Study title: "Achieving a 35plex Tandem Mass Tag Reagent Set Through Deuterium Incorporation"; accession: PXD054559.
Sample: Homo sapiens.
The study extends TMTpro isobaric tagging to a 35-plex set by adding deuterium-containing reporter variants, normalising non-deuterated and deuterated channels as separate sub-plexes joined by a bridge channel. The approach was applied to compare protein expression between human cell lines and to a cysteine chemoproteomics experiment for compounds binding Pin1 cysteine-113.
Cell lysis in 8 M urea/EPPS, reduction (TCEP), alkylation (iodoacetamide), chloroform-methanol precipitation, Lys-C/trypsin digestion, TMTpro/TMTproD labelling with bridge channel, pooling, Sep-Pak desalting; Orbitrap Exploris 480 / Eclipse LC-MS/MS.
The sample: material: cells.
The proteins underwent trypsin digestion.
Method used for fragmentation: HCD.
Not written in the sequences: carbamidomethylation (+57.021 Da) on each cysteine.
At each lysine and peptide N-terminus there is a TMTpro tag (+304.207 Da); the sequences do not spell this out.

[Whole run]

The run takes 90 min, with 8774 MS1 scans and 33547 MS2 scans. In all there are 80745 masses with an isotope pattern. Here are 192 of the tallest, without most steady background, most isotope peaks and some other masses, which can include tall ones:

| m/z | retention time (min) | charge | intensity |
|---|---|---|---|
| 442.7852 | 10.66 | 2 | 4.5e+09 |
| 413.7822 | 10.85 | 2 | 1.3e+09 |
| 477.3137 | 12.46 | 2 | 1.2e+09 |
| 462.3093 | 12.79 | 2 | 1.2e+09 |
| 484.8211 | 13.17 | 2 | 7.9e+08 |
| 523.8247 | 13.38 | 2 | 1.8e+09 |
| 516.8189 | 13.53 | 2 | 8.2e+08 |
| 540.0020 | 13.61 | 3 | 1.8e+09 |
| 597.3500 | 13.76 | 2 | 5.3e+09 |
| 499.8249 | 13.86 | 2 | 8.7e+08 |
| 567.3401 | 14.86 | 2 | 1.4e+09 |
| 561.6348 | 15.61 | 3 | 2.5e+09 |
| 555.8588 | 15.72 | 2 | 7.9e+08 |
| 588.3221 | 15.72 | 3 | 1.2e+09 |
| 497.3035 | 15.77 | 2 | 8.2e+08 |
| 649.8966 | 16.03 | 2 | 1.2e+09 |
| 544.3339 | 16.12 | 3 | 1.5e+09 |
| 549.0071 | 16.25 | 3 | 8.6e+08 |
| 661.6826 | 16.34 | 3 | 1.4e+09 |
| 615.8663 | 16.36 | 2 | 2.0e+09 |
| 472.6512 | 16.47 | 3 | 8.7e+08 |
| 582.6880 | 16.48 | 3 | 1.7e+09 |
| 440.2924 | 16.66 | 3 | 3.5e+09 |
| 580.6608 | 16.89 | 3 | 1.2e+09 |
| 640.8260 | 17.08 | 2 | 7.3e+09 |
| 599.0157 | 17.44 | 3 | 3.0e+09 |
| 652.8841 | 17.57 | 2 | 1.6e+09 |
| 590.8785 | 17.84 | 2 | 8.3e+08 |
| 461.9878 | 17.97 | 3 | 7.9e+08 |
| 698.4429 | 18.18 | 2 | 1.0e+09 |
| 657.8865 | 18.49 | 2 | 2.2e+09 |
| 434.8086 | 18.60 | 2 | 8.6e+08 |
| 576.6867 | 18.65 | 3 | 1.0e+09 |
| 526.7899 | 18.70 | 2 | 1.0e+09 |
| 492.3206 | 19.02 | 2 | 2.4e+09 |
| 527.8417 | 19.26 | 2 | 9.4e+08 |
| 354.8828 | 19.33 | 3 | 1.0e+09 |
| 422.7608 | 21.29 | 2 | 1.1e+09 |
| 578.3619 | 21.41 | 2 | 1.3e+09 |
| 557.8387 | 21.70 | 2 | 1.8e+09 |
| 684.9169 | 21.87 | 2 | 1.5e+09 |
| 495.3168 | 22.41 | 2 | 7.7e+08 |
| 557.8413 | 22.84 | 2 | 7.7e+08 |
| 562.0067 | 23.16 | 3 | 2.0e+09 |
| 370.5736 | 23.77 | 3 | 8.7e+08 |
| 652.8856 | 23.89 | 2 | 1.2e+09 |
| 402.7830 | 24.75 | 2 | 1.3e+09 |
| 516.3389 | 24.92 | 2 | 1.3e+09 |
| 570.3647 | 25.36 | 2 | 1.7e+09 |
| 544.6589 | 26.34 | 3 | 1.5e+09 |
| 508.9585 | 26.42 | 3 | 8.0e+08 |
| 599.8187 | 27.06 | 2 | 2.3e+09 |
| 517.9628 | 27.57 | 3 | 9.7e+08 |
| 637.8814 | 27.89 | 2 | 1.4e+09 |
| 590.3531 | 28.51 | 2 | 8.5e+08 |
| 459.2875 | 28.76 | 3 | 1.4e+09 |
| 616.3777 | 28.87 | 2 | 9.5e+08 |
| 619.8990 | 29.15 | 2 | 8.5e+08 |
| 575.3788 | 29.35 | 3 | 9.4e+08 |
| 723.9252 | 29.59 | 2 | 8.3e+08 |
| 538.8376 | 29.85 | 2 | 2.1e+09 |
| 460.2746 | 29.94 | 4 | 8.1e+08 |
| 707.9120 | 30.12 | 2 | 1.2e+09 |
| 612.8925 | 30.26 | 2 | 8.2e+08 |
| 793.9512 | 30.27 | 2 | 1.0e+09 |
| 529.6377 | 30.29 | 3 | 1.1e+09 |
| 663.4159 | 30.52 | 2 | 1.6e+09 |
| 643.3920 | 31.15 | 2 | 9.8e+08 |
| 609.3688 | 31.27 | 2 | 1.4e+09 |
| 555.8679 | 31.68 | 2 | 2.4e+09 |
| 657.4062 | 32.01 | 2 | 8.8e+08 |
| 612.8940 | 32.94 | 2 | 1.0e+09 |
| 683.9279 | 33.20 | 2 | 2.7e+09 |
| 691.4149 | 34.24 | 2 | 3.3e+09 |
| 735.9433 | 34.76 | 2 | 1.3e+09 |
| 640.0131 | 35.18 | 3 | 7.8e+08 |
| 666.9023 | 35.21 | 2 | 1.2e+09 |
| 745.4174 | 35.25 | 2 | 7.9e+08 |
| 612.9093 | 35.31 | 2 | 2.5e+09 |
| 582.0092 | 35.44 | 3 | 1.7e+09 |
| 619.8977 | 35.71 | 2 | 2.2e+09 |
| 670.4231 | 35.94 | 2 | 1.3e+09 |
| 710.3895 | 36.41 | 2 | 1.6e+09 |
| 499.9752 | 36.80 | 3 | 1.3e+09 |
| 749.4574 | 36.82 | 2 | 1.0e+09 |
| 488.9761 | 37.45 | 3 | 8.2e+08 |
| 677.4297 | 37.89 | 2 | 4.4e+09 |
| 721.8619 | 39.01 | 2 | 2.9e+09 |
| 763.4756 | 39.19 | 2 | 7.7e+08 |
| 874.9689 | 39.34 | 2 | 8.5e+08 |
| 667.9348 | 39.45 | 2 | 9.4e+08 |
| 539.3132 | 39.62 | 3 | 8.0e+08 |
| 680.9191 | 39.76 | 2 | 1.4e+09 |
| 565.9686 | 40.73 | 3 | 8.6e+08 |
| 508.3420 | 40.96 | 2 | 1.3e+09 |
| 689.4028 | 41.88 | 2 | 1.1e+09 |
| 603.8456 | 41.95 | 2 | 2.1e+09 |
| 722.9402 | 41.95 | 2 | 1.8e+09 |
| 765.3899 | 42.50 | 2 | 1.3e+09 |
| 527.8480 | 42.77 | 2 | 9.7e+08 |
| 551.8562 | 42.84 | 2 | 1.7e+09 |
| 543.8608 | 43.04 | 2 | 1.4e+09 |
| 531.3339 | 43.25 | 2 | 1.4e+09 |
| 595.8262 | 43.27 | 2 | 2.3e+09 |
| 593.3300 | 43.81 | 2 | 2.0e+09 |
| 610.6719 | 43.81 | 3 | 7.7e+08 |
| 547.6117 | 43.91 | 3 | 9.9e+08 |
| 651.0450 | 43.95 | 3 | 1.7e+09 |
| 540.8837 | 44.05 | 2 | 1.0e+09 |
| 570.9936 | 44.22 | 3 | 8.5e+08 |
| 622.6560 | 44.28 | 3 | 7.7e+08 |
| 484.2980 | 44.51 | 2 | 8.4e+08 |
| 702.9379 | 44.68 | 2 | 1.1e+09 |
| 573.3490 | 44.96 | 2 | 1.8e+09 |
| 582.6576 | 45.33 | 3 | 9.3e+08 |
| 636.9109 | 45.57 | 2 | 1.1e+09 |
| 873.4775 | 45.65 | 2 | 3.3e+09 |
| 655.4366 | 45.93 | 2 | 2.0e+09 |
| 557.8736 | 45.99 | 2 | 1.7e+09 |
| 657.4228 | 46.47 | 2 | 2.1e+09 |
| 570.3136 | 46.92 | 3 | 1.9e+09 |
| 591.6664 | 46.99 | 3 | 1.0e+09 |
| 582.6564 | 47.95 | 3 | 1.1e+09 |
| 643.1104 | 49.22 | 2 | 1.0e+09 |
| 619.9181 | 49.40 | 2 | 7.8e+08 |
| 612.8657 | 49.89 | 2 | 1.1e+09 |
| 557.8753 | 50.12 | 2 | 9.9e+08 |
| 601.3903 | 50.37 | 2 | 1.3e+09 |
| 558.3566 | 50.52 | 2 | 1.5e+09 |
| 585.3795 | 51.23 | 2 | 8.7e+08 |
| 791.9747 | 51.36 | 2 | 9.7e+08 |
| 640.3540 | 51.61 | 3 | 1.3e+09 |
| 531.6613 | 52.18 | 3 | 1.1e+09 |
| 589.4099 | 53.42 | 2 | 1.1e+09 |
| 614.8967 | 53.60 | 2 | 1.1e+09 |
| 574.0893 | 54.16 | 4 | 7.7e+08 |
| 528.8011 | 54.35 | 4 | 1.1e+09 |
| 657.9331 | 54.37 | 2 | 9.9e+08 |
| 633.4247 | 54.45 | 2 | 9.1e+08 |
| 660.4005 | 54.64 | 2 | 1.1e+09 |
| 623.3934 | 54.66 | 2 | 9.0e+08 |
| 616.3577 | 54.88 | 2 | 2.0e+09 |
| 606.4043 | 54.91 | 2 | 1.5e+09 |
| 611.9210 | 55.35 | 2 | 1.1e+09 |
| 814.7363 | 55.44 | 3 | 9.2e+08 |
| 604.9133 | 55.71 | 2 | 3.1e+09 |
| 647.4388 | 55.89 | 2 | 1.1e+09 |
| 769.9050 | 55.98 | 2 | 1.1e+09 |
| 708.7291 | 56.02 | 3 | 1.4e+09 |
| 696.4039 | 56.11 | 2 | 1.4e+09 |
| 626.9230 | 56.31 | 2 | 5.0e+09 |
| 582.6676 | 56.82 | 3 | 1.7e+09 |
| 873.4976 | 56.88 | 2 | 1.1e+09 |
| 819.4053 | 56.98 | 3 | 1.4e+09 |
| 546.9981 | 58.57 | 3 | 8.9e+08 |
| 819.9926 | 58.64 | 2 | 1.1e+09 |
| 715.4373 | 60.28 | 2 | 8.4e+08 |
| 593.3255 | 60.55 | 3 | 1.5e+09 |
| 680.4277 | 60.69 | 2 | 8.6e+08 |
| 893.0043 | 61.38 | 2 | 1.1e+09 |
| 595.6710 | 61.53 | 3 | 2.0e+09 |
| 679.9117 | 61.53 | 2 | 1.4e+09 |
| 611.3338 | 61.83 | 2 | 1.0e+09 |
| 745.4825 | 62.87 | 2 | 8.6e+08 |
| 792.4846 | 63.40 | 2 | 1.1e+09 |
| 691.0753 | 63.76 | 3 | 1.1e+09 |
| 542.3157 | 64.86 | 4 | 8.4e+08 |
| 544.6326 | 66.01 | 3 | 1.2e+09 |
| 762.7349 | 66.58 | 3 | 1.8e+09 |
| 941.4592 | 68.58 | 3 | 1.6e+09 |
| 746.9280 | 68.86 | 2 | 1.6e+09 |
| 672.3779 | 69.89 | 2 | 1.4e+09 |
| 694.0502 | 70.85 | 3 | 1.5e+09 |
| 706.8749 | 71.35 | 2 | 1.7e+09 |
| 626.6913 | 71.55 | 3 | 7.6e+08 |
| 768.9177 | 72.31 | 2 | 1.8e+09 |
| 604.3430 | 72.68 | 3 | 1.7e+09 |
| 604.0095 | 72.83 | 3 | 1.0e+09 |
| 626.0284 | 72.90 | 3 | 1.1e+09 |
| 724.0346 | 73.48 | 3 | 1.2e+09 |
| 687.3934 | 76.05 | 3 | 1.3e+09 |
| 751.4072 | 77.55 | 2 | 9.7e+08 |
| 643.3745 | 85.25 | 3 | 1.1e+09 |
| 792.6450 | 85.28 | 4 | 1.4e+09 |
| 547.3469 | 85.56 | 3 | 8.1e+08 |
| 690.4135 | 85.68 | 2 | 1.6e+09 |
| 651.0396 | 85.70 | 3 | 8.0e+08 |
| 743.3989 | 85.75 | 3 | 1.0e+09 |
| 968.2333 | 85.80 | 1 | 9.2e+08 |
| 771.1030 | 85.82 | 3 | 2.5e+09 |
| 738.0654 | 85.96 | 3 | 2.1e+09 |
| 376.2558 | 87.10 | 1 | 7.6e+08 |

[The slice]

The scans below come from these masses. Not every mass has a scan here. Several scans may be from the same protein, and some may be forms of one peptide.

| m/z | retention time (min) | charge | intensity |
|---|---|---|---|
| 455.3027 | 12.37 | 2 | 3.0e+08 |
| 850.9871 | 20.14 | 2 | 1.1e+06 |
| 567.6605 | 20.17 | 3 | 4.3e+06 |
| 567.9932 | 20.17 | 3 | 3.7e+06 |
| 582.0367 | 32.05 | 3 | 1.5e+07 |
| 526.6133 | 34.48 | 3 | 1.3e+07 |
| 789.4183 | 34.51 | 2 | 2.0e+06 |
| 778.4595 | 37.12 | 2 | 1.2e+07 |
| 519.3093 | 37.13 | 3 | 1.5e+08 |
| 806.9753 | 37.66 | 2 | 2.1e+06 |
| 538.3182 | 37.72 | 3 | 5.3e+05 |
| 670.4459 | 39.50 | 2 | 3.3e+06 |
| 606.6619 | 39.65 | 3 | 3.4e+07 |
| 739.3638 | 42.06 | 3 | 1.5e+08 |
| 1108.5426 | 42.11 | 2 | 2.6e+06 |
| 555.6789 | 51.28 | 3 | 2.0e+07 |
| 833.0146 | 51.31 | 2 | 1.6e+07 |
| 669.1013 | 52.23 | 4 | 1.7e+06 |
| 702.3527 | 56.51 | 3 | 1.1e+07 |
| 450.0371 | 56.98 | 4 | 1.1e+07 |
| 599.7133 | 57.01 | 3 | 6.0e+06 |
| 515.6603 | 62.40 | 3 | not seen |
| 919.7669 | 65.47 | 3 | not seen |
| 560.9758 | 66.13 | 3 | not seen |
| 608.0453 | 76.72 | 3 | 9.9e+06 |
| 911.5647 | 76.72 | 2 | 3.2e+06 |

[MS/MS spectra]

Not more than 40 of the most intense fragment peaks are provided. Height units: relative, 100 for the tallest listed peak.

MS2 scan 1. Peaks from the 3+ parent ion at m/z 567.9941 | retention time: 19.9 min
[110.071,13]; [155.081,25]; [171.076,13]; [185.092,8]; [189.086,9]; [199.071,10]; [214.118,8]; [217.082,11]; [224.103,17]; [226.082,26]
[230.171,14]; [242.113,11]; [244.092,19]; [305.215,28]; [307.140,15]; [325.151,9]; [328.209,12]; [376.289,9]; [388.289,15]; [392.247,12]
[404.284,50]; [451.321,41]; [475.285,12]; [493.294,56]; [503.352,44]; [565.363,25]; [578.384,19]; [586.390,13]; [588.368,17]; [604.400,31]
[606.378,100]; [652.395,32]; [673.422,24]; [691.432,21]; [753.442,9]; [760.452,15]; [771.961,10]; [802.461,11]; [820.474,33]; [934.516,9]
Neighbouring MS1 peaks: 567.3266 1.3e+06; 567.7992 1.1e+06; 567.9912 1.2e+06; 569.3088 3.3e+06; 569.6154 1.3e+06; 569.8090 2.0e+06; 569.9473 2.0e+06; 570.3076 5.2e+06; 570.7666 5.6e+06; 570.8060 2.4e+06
Peptide matches:
1) STLPGSTTSNK with an M+1 precursor, probability 99%
Protein: Trinucleotide repeat-containing gene 6B protein (TNRC6B, Q9UPQ9)
Peak annotations:
b3	606.38
b2	493.29
y1	451.32
y3	652.40
cleaved tag	305.22
y2	565.36
a3	578.38
PGS-H2O internal	224.10
b3-H2O	588.37
b5	760.45
b1	392.25
b2-H2O	475.29
PGS internal	242.11
y4	753.44

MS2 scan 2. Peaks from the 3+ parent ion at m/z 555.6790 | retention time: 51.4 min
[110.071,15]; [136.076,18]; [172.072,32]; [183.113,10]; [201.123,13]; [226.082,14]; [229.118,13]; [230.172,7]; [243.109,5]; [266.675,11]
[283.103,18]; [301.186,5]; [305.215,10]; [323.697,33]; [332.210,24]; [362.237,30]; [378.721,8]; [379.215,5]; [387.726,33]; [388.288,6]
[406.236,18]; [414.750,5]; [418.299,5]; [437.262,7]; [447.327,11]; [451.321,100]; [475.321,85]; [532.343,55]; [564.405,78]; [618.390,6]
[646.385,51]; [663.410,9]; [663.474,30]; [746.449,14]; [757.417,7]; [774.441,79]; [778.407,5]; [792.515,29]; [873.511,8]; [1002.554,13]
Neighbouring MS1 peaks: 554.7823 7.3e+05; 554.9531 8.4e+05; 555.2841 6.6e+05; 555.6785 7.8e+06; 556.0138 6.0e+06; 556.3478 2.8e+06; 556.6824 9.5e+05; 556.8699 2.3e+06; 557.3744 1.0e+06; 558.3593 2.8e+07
Peptide matches:
1) GLGNQVEVLK, probability 99%
Protein: Disco-interacting protein 2 homolog B (DIP2B, Q9P265)
Peak annotations:
y1	451.32
b2	475.32
b5	774.44
y2	564.41
b3	532.34
b4	646.39
GN internal	172.07
y3	663.47
b1	362.24
y4	792.52
a5	746.45
VE-CO internal	201.12
b7	1002.55
VE internal	229.12
a2	447.33
cleaved tag	305.22
b6	873.51
b5-NH3	757.42
a4	618.39
NQ internal	243.11

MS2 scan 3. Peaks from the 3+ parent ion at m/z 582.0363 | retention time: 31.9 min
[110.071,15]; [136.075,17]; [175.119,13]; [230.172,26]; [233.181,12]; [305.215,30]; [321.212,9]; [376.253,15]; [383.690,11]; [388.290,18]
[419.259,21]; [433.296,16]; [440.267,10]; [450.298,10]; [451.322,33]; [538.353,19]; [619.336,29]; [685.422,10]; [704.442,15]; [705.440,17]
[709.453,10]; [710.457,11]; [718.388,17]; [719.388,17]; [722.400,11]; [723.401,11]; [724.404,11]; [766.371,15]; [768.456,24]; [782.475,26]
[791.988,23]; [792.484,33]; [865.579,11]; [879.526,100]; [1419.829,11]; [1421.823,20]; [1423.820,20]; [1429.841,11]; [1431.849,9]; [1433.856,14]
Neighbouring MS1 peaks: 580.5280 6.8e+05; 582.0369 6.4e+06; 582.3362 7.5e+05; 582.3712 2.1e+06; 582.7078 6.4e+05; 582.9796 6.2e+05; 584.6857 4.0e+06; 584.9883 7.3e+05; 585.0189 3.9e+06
Peptide matches:
1) AGKPPFSK, probability 99%
Protein: Dystonin (DST, Q03001)
Peak annotations:
y5	879.53
y1	451.32
cleaved tag	305.22
y4	782.48
y2	538.35
b3++	433.30
b1	376.25
b3	865.58
y5++	440.27
y3	685.42

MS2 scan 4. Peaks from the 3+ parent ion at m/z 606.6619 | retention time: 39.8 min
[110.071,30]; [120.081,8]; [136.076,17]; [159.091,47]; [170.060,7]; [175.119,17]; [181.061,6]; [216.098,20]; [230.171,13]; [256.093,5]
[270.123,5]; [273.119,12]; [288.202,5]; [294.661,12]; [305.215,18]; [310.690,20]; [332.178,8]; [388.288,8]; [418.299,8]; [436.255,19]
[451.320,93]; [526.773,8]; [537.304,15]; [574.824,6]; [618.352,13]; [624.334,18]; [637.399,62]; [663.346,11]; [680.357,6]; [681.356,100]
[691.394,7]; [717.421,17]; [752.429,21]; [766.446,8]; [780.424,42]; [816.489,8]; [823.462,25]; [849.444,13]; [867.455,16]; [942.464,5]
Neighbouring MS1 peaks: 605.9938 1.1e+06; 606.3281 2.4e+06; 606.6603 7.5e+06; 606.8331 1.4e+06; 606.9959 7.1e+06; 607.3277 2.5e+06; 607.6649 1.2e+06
Peptide matches:
1) MTSGVSQGEWK, probability 99%
Protein: Trinucleotide repeat-containing gene 6B protein (TNRC6B, Q9UPQ9)
Peak annotations:
b4	681.36
y1	451.32
y2	637.40
W immonium	159.09
b5	780.42
y4	823.46
a5	752.43
y2-NH3++	310.69
SQ internal	216.10
b1	436.26
cleaved tag	305.22
b3	624.33
b6	867.46
b2	537.30
b6-H2O	849.44
SQG internal	273.12
b4-H2O	663.35
y3	766.45

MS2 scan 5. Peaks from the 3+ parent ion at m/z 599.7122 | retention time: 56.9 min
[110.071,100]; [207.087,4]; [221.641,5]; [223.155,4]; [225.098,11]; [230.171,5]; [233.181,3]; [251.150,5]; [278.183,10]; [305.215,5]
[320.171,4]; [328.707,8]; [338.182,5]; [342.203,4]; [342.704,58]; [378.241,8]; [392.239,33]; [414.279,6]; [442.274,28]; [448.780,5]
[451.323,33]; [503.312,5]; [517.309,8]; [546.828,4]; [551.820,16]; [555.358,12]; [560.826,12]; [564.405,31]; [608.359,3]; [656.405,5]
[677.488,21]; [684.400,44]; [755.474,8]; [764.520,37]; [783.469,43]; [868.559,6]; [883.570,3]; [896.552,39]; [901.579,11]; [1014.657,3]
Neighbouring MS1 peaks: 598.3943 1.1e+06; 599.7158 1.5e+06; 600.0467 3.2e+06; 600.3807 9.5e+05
Peptide matches:
1) HLEVLHSLLK, probability 99%
Protein: Dystonin (DST, Q03001)
Peak annotations:
H immonium	110.07
b3++	342.70
b3	684.40
b4	783.47
b5	896.55
y4	764.52
b4++	392.24
y1	451.32
y2	564.41
b1	442.27
y3	677.49
b7-H2O++	551.82
b7++	560.83
b2	555.36
HS internal	225.10
y5	901.58
b2++	278.18
b6++	517.31
a4	755.47
a1	414.28
a5	868.56
LH internal	251.15
cleaved tag	305.22
b5++	448.78
LHS internal	338.18
a3	656.41
b1++	221.64
LEV internal	342.20
LH-CO internal	223.16
HS-H2O internal	207.09
LHS-H2O internal	320.17
y5-H2O	883.57
y6	1014.66
b8-H2O++	608.36

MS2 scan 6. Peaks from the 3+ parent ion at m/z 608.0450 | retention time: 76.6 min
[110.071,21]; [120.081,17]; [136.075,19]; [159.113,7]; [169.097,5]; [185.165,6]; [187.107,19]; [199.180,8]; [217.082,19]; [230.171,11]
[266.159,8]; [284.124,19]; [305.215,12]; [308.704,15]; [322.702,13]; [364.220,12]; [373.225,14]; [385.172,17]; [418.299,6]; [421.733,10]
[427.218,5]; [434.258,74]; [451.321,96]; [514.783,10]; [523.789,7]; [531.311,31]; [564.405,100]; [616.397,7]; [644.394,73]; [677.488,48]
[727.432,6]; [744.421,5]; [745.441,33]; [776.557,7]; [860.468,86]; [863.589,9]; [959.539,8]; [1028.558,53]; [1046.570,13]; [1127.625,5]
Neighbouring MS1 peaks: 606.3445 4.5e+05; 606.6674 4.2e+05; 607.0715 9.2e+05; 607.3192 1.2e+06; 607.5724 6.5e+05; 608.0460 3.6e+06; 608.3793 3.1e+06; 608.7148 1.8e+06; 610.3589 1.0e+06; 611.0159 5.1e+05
Peptide matches:
1) EPITDVSVIIK, probability 99%
Protein: C-myc promoter-binding protein (DENND4A, Q7Z401)
Peak annotations:
y2	564.41
y1	451.32
b5	860.47
b1	434.26
b3	644.39
b7-H2O	1028.56
y3	677.49
b4	745.44
b2	531.31
VS internal	187.11
TD internal	217.08
b7	1046.57
cleaved tag	305.22
y5	863.59
b6	959.54
a3	616.40
y4	776.56
VS-CO internal	159.11
b4-H2O	727.43
VS-H2O internal	169.10
PITD internal	427.22
b8-H2O	1127.63

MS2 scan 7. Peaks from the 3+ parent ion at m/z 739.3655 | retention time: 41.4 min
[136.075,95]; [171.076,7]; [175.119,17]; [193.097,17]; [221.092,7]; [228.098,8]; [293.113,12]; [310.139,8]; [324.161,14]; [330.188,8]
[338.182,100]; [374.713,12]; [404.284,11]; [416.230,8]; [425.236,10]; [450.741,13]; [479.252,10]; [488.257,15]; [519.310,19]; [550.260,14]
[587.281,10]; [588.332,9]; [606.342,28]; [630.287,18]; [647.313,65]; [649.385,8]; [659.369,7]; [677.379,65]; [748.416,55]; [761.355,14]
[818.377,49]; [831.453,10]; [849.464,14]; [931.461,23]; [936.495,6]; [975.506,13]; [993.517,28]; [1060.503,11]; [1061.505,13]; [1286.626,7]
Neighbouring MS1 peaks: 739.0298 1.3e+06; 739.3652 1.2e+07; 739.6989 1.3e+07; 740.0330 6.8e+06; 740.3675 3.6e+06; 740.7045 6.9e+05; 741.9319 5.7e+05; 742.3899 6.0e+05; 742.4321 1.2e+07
Peptide matches:
1) VDSAATSGYEIGNPPDYR, probability 99%
Protein: Low molecular weight phosphotyrosine protein phosphatase (ACP1, P24666)
Peak annotations:
y2	338.18
Y immonium	136.08
y5	647.31
b4	677.38
b5	748.42
y7	818.38
b3	606.34
b8	993.52
y8	931.46
b2	519.31
y5-NH3	630.29
y1	175.12
GY-CO internal	193.10
y4	550.26
y6	761.36
y5++	324.16
b6	849.46
y9 isotope	1061.51
b8-H2O	975.51
YE internal	293.11
y9	1060.50
b1	404.28
b6-H2O	831.45
b3-H2O	588.33
PPD internal	310.14
a4	649.39
GY internal	221.09
b4-H2O	659.37
b7	936.50

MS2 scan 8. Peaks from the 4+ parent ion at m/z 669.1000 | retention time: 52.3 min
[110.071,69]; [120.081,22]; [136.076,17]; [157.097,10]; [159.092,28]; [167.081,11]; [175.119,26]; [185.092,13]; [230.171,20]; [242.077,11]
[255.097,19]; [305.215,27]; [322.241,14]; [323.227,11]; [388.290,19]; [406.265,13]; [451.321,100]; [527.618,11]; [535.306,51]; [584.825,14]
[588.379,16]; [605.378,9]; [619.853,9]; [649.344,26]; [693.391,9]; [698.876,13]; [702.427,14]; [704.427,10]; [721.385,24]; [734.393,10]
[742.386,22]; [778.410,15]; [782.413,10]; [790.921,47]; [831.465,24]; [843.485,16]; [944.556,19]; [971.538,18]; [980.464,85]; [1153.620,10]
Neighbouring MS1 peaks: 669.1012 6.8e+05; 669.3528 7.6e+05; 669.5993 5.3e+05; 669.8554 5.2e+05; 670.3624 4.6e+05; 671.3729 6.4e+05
Peptide matches:
1) TEWGSDLPSVESHLENHK, probability 99%
Protein: Dystonin (DST, Q03001)
Peak annotations:
y1	451.32
b6	980.46
H immonium	110.07
b2	535.31
y11++	790.92
W immonium	159.09
cleaved tag	305.22
y8++	649.34
b3	721.39
y4	831.47
y10++	742.39
y5	944.56
y2	588.38
b4	778.41
y3	702.43
y7++	584.83
PS internal	185.09
y9++	698.88
b1	406.27
y11+++	527.62
PS-H2O internal	167.08
y11-NH3++	782.41
PS-CO internal	157.10
a3	693.39

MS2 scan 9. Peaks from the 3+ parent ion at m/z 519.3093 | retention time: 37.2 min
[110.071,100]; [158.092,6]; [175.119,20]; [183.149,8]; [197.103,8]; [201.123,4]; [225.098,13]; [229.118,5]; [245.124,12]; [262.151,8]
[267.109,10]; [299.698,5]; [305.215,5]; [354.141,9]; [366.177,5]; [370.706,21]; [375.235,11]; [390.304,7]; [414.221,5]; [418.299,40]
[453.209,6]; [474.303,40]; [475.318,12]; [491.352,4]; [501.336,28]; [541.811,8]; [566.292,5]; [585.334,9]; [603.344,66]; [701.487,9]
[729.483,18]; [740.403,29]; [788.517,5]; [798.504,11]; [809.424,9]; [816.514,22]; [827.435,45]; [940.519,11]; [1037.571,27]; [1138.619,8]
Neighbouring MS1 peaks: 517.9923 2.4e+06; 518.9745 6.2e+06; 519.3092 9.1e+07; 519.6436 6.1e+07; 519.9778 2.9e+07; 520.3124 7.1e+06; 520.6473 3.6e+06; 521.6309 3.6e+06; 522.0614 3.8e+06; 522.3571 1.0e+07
Peptide matches:
1) LTPLSHEVISR, probability 99%
Protein: Eukaryotic translation initiation factor 2 subunit 3 (EIF2S3, P41091) (or a close relative)
Peak annotations:
H immonium	110.07
y5	603.34
y7	827.44
y4	474.30
b1	418.30
y6	740.40
b2-H2O	501.34
y9	1037.57
b5	816.51
y6++	370.71
y1	175.12
b4	729.48
SH internal	225.10
y2-NH3	245.12
y3	375.24
b5-H2O	798.50
y8	940.52
HE internal	267.11
y5-H2O	585.33
a4	701.49
SHE internal	354.14
y7-H2O	809.42
y2	262.15
SH-CO internal	197.10
b7++	541.81
y10	1138.62
a1	390.30
y1-NH3	158.09
SHEV internal	453.21
y7++	414.22
EV internal	229.12
cleaved tag	305.22
a5	788.52
HEV internal	366.18
LS internal	201.12
a2	491.35

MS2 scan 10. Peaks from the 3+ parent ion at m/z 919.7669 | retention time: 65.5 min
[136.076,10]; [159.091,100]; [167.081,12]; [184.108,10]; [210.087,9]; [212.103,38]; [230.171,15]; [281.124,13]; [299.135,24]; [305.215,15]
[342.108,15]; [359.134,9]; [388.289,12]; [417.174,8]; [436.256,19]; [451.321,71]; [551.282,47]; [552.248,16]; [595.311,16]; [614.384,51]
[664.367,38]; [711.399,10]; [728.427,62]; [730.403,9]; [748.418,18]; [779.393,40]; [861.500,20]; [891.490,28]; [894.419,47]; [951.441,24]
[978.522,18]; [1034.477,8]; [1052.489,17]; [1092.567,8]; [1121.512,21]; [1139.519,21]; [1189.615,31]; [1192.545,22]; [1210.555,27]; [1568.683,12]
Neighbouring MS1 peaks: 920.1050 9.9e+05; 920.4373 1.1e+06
Peptide matches:
1) MDIDDGTSAWGDPNSYNYK, probability 99%
Protein: Trinucleotide repeat-containing gene 6B protein (TNRC6B, Q9UPQ9)
Peak annotations:
W immonium	159.09
y1	451.32
y3	728.43
y2	614.38
b2	551.28
b5	894.42
b4	779.39
PN internal	212.10
b3	664.37
y7	1189.62
y4	891.49
b9	1210.56
b6	951.44
PNS internal	299.14
b9-H2O	1192.55
b8-H2O	1121.51
b8	1139.52
b1	436.26
y5	978.52
b7	1052.49
y7++	595.31
cleaved tag	305.22
PNS-H2O internal	281.12
b12	1568.68
PN-CO internal	184.11
y3-NH3	711.40
Y immonium	136.08
WGD internal	359.13
b7-H2O	1034.48
y6	1092.57

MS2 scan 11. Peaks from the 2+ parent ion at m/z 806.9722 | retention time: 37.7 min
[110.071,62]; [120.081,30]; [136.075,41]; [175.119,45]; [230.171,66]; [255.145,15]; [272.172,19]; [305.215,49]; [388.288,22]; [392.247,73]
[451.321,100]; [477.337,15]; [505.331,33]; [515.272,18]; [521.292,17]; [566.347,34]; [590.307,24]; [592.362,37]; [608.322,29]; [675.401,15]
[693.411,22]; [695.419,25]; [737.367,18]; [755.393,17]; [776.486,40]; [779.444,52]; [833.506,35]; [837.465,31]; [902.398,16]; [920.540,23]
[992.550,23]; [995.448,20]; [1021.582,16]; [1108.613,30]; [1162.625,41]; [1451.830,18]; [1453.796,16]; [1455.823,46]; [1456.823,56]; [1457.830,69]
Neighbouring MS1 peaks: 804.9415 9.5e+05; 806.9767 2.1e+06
Peptide matches:
1) SISTSGPLDK, probability 99%
Protein: C-myc promoter-binding protein (DENND4A, Q7Z401)
Peak annotations:
y1	451.32
b1	392.25
cleaved tag	305.22
b9	1162.63
y4	776.49
b3	592.36
y5	833.51
y2	566.35
b2	505.33
b6	837.47
y8	1108.61
y6	920.54
b4	693.41
y7	1021.58
a2	477.34
b4-H2O	675.40
Likely interfering peptide: ESSEEEYDSGVEEEGWPR, charge 3, m/z 806.69; its peaks: y1 175.12, y2 272.17, y4 515.27, b2 521.29, b3 608.32, b4 737.37, y7 902.40, b6 995.45

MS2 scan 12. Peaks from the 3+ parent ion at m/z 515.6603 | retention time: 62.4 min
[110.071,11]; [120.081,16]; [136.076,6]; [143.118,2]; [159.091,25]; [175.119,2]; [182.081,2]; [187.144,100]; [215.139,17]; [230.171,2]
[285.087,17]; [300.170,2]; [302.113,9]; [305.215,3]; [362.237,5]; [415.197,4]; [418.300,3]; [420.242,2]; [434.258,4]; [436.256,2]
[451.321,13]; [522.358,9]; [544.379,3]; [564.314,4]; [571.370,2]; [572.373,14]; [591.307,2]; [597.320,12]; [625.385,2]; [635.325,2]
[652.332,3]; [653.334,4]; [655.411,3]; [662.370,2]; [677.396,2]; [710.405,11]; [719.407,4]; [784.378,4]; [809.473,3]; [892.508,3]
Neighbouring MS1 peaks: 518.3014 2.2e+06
Peptide matches:
1) EYLVTLAK, probability 90%
Protein: NBAS subunit of NRZ tethering complex (NBAS, A2RRP1)
Peak annotations:
y1	451.32
b2	597.32
b3	710.41
y2	522.36
Y immonium	136.08
b1	434.26
b4	809.47
b5-H2O	892.51
cleaved tag	305.22

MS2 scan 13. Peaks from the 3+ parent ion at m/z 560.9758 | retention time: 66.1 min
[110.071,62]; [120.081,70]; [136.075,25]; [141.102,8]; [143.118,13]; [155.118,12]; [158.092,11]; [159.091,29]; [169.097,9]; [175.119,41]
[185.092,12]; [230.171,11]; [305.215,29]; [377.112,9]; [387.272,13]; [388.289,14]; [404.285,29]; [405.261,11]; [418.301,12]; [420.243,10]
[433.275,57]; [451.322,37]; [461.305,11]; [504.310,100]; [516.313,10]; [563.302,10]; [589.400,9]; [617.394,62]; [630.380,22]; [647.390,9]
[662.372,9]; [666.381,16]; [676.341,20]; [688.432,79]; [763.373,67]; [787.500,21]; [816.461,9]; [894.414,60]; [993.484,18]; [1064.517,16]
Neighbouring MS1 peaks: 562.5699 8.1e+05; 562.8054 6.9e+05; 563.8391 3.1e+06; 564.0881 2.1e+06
Peptide matches:
1) QALAVMSCEVLR, probability 99%
Protein: Coronin-7 (CORO7, P57737)
Peak annotations:
b2	504.31
b4	688.43
y6	763.37
b3	617.39
y7	894.41
b1	433.28
y1	175.12
cleaved tag	305.22
b5	787.50
y5	676.34
y8	993.48
y9	1064.52
y3	387.27
y1-NH3	158.09
y4	516.31
a3	589.40
SCE internal	377.11

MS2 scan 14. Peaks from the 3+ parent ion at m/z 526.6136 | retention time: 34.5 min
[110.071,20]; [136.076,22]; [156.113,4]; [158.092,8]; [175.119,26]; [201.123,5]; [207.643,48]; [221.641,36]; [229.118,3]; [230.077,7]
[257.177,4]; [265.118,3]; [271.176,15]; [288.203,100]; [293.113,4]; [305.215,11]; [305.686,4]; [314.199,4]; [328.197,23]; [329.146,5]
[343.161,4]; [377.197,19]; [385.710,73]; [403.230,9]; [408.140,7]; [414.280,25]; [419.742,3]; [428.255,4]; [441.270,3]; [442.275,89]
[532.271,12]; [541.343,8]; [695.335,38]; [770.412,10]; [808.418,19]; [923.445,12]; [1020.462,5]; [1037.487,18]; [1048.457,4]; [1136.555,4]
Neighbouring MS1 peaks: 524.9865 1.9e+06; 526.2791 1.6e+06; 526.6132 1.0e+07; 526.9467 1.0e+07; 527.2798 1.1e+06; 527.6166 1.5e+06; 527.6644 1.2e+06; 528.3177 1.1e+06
Peptide matches:
1) HVNDLYEDLR, probability 99%
Protein: Dystonin (DST, Q03001)
Peak annotations:
y2	288.20
b1	442.28
b4++	385.71
y5	695.34
b1++	221.64
y1	175.12
a1	414.28
b3++	328.20
Y immonium	136.08
H immonium	110.07
y6	808.42
b4-NH3++	377.20
y8	1037.49
b2++	271.18
y7	923.45
y4	532.27
cleaved tag	305.22
b4	770.41
y3	403.23
b2	541.34
y1-NH3	158.09
YED internal	408.14
ND internal	230.08
DL-CO internal	201.12
y8-NH3	1020.46
VND internal	329.15
y9	1136.56
NDL internal	343.16
YE internal	293.11
YE-CO internal	265.12
DL internal	229.12

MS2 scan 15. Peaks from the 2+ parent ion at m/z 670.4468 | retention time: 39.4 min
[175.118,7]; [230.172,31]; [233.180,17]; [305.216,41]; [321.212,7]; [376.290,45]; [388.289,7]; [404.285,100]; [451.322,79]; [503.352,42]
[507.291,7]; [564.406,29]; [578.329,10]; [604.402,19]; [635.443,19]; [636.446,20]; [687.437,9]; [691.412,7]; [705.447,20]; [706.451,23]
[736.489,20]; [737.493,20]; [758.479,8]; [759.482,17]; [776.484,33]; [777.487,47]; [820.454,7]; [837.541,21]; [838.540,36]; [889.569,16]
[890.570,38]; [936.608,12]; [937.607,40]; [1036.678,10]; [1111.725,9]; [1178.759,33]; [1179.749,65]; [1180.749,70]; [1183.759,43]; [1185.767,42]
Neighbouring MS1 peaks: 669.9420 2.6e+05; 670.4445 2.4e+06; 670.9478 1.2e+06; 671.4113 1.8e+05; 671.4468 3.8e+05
Peptide matches:
1) VVTTAIK, probability 99%
Protein: Dystonin (DST, Q03001)
Peak annotations:
b1	404.29
y1	451.32
a1	376.29
b2	503.35
cleaved tag	305.22
b5	776.48
y2	564.41
y5	837.54
b4	705.45
y4	736.49
b3	604.40
y3	635.44
b6	889.57
y6	936.61
b4-H2O	687.44
b5-H2O	758.48

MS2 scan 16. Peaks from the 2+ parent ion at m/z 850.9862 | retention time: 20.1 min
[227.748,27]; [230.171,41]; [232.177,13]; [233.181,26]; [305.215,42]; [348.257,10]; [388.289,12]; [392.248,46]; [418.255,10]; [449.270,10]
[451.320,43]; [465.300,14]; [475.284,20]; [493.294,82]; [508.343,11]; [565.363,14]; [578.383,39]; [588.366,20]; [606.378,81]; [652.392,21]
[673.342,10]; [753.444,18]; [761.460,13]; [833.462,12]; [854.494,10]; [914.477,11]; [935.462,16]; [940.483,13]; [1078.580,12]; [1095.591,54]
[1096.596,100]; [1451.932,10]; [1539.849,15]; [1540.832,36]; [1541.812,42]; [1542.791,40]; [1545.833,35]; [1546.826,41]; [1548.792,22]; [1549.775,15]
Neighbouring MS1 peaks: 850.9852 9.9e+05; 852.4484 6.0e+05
Peptide matches:
1) STLPGSTTSNK, probability 99%
Protein: Trinucleotide repeat-containing gene 6B protein (TNRC6B, Q9UPQ9)
Peak annotations:
b2	493.29
b3	606.38
y8	1095.59
b1	392.25
y1	451.32
cleaved tag	305.22
a3	578.38
y3	652.39
b3-H2O	588.37
b2-H2O	475.28
y4	753.44
y2	565.36
a2	465.30
y8-NH3	1078.58
y5	854.49

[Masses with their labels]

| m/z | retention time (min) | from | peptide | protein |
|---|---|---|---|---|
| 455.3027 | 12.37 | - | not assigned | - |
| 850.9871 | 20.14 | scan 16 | STLPGSTTSNK | TNRC6B |
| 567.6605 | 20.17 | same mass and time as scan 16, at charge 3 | STLPGSTTSNK | TNRC6B |
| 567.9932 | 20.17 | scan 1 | STLPGSTTSNK with an M+1 precursor | TNRC6B |
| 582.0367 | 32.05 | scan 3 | AGKPPFSK | DST |
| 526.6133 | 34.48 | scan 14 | HVNDLYEDLR | DST |
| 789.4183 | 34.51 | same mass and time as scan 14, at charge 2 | HVNDLYEDLR | DST |
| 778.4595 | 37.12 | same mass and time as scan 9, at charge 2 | LTPLSHEVISR | EIF2S3 (or a close relative) |
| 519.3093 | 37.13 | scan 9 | LTPLSHEVISR | EIF2S3 (or a close relative) |
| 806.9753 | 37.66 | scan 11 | SISTSGPLDK | DENND4A |
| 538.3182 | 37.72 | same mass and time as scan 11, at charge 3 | SISTSGPLDK | DENND4A |
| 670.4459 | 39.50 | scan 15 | VVTTAIK | DST |
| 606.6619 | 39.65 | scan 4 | MTSGVSQGEWK | TNRC6B |
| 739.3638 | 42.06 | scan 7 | VDSAATSGYEIGNPPDYR | ACP1 |
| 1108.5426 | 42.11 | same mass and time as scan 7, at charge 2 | VDSAATSGYEIGNPPDYR | ACP1 |
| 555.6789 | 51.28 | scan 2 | GLGNQVEVLK | DIP2B |
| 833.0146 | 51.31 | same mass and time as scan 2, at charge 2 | GLGNQVEVLK | DIP2B |
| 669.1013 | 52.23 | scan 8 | TEWGSDLPSVESHLENHK | DST |
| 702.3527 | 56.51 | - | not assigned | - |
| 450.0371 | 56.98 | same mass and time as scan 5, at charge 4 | HLEVLHSLLK | DST |
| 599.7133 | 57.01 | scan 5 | HLEVLHSLLK | DST |
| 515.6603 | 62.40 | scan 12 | EYLVTLAK | NBAS |
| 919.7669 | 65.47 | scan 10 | MDIDDGTSAWGDPNSYNYK | TNRC6B |
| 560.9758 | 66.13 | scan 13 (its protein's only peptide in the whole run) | QALAVMSCEVLR | CORO7 (rests on one peptide) |
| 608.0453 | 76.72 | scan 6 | EPITDVSVIIK | DENND4A |
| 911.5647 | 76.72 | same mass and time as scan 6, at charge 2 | EPITDVSVIIK | DENND4A |

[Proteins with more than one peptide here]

- Scans 1, 4, 10 and 16: 3 peptides of Trinucleotide repeat-containing gene 6B protein (TNRC6B, Q9UPQ9). These scans cover residues 229-239, 502-512 and 887-905 of its 1833 residues.
- Scans 3, 5, 8, 14 and 15: 5 peptides of Dystonin (DST, Q03001). These scans cover residues 55-64, 625-642, 1466-1473, 3754-3760 and 4319-4328 of its 7570 residues.
- Scans 6 and 11: 2 peptides of C-myc promoter-binding protein (DENND4A, Q7Z401). These scans cover residues 43-53 and 1587-1596 of its 1863 residues.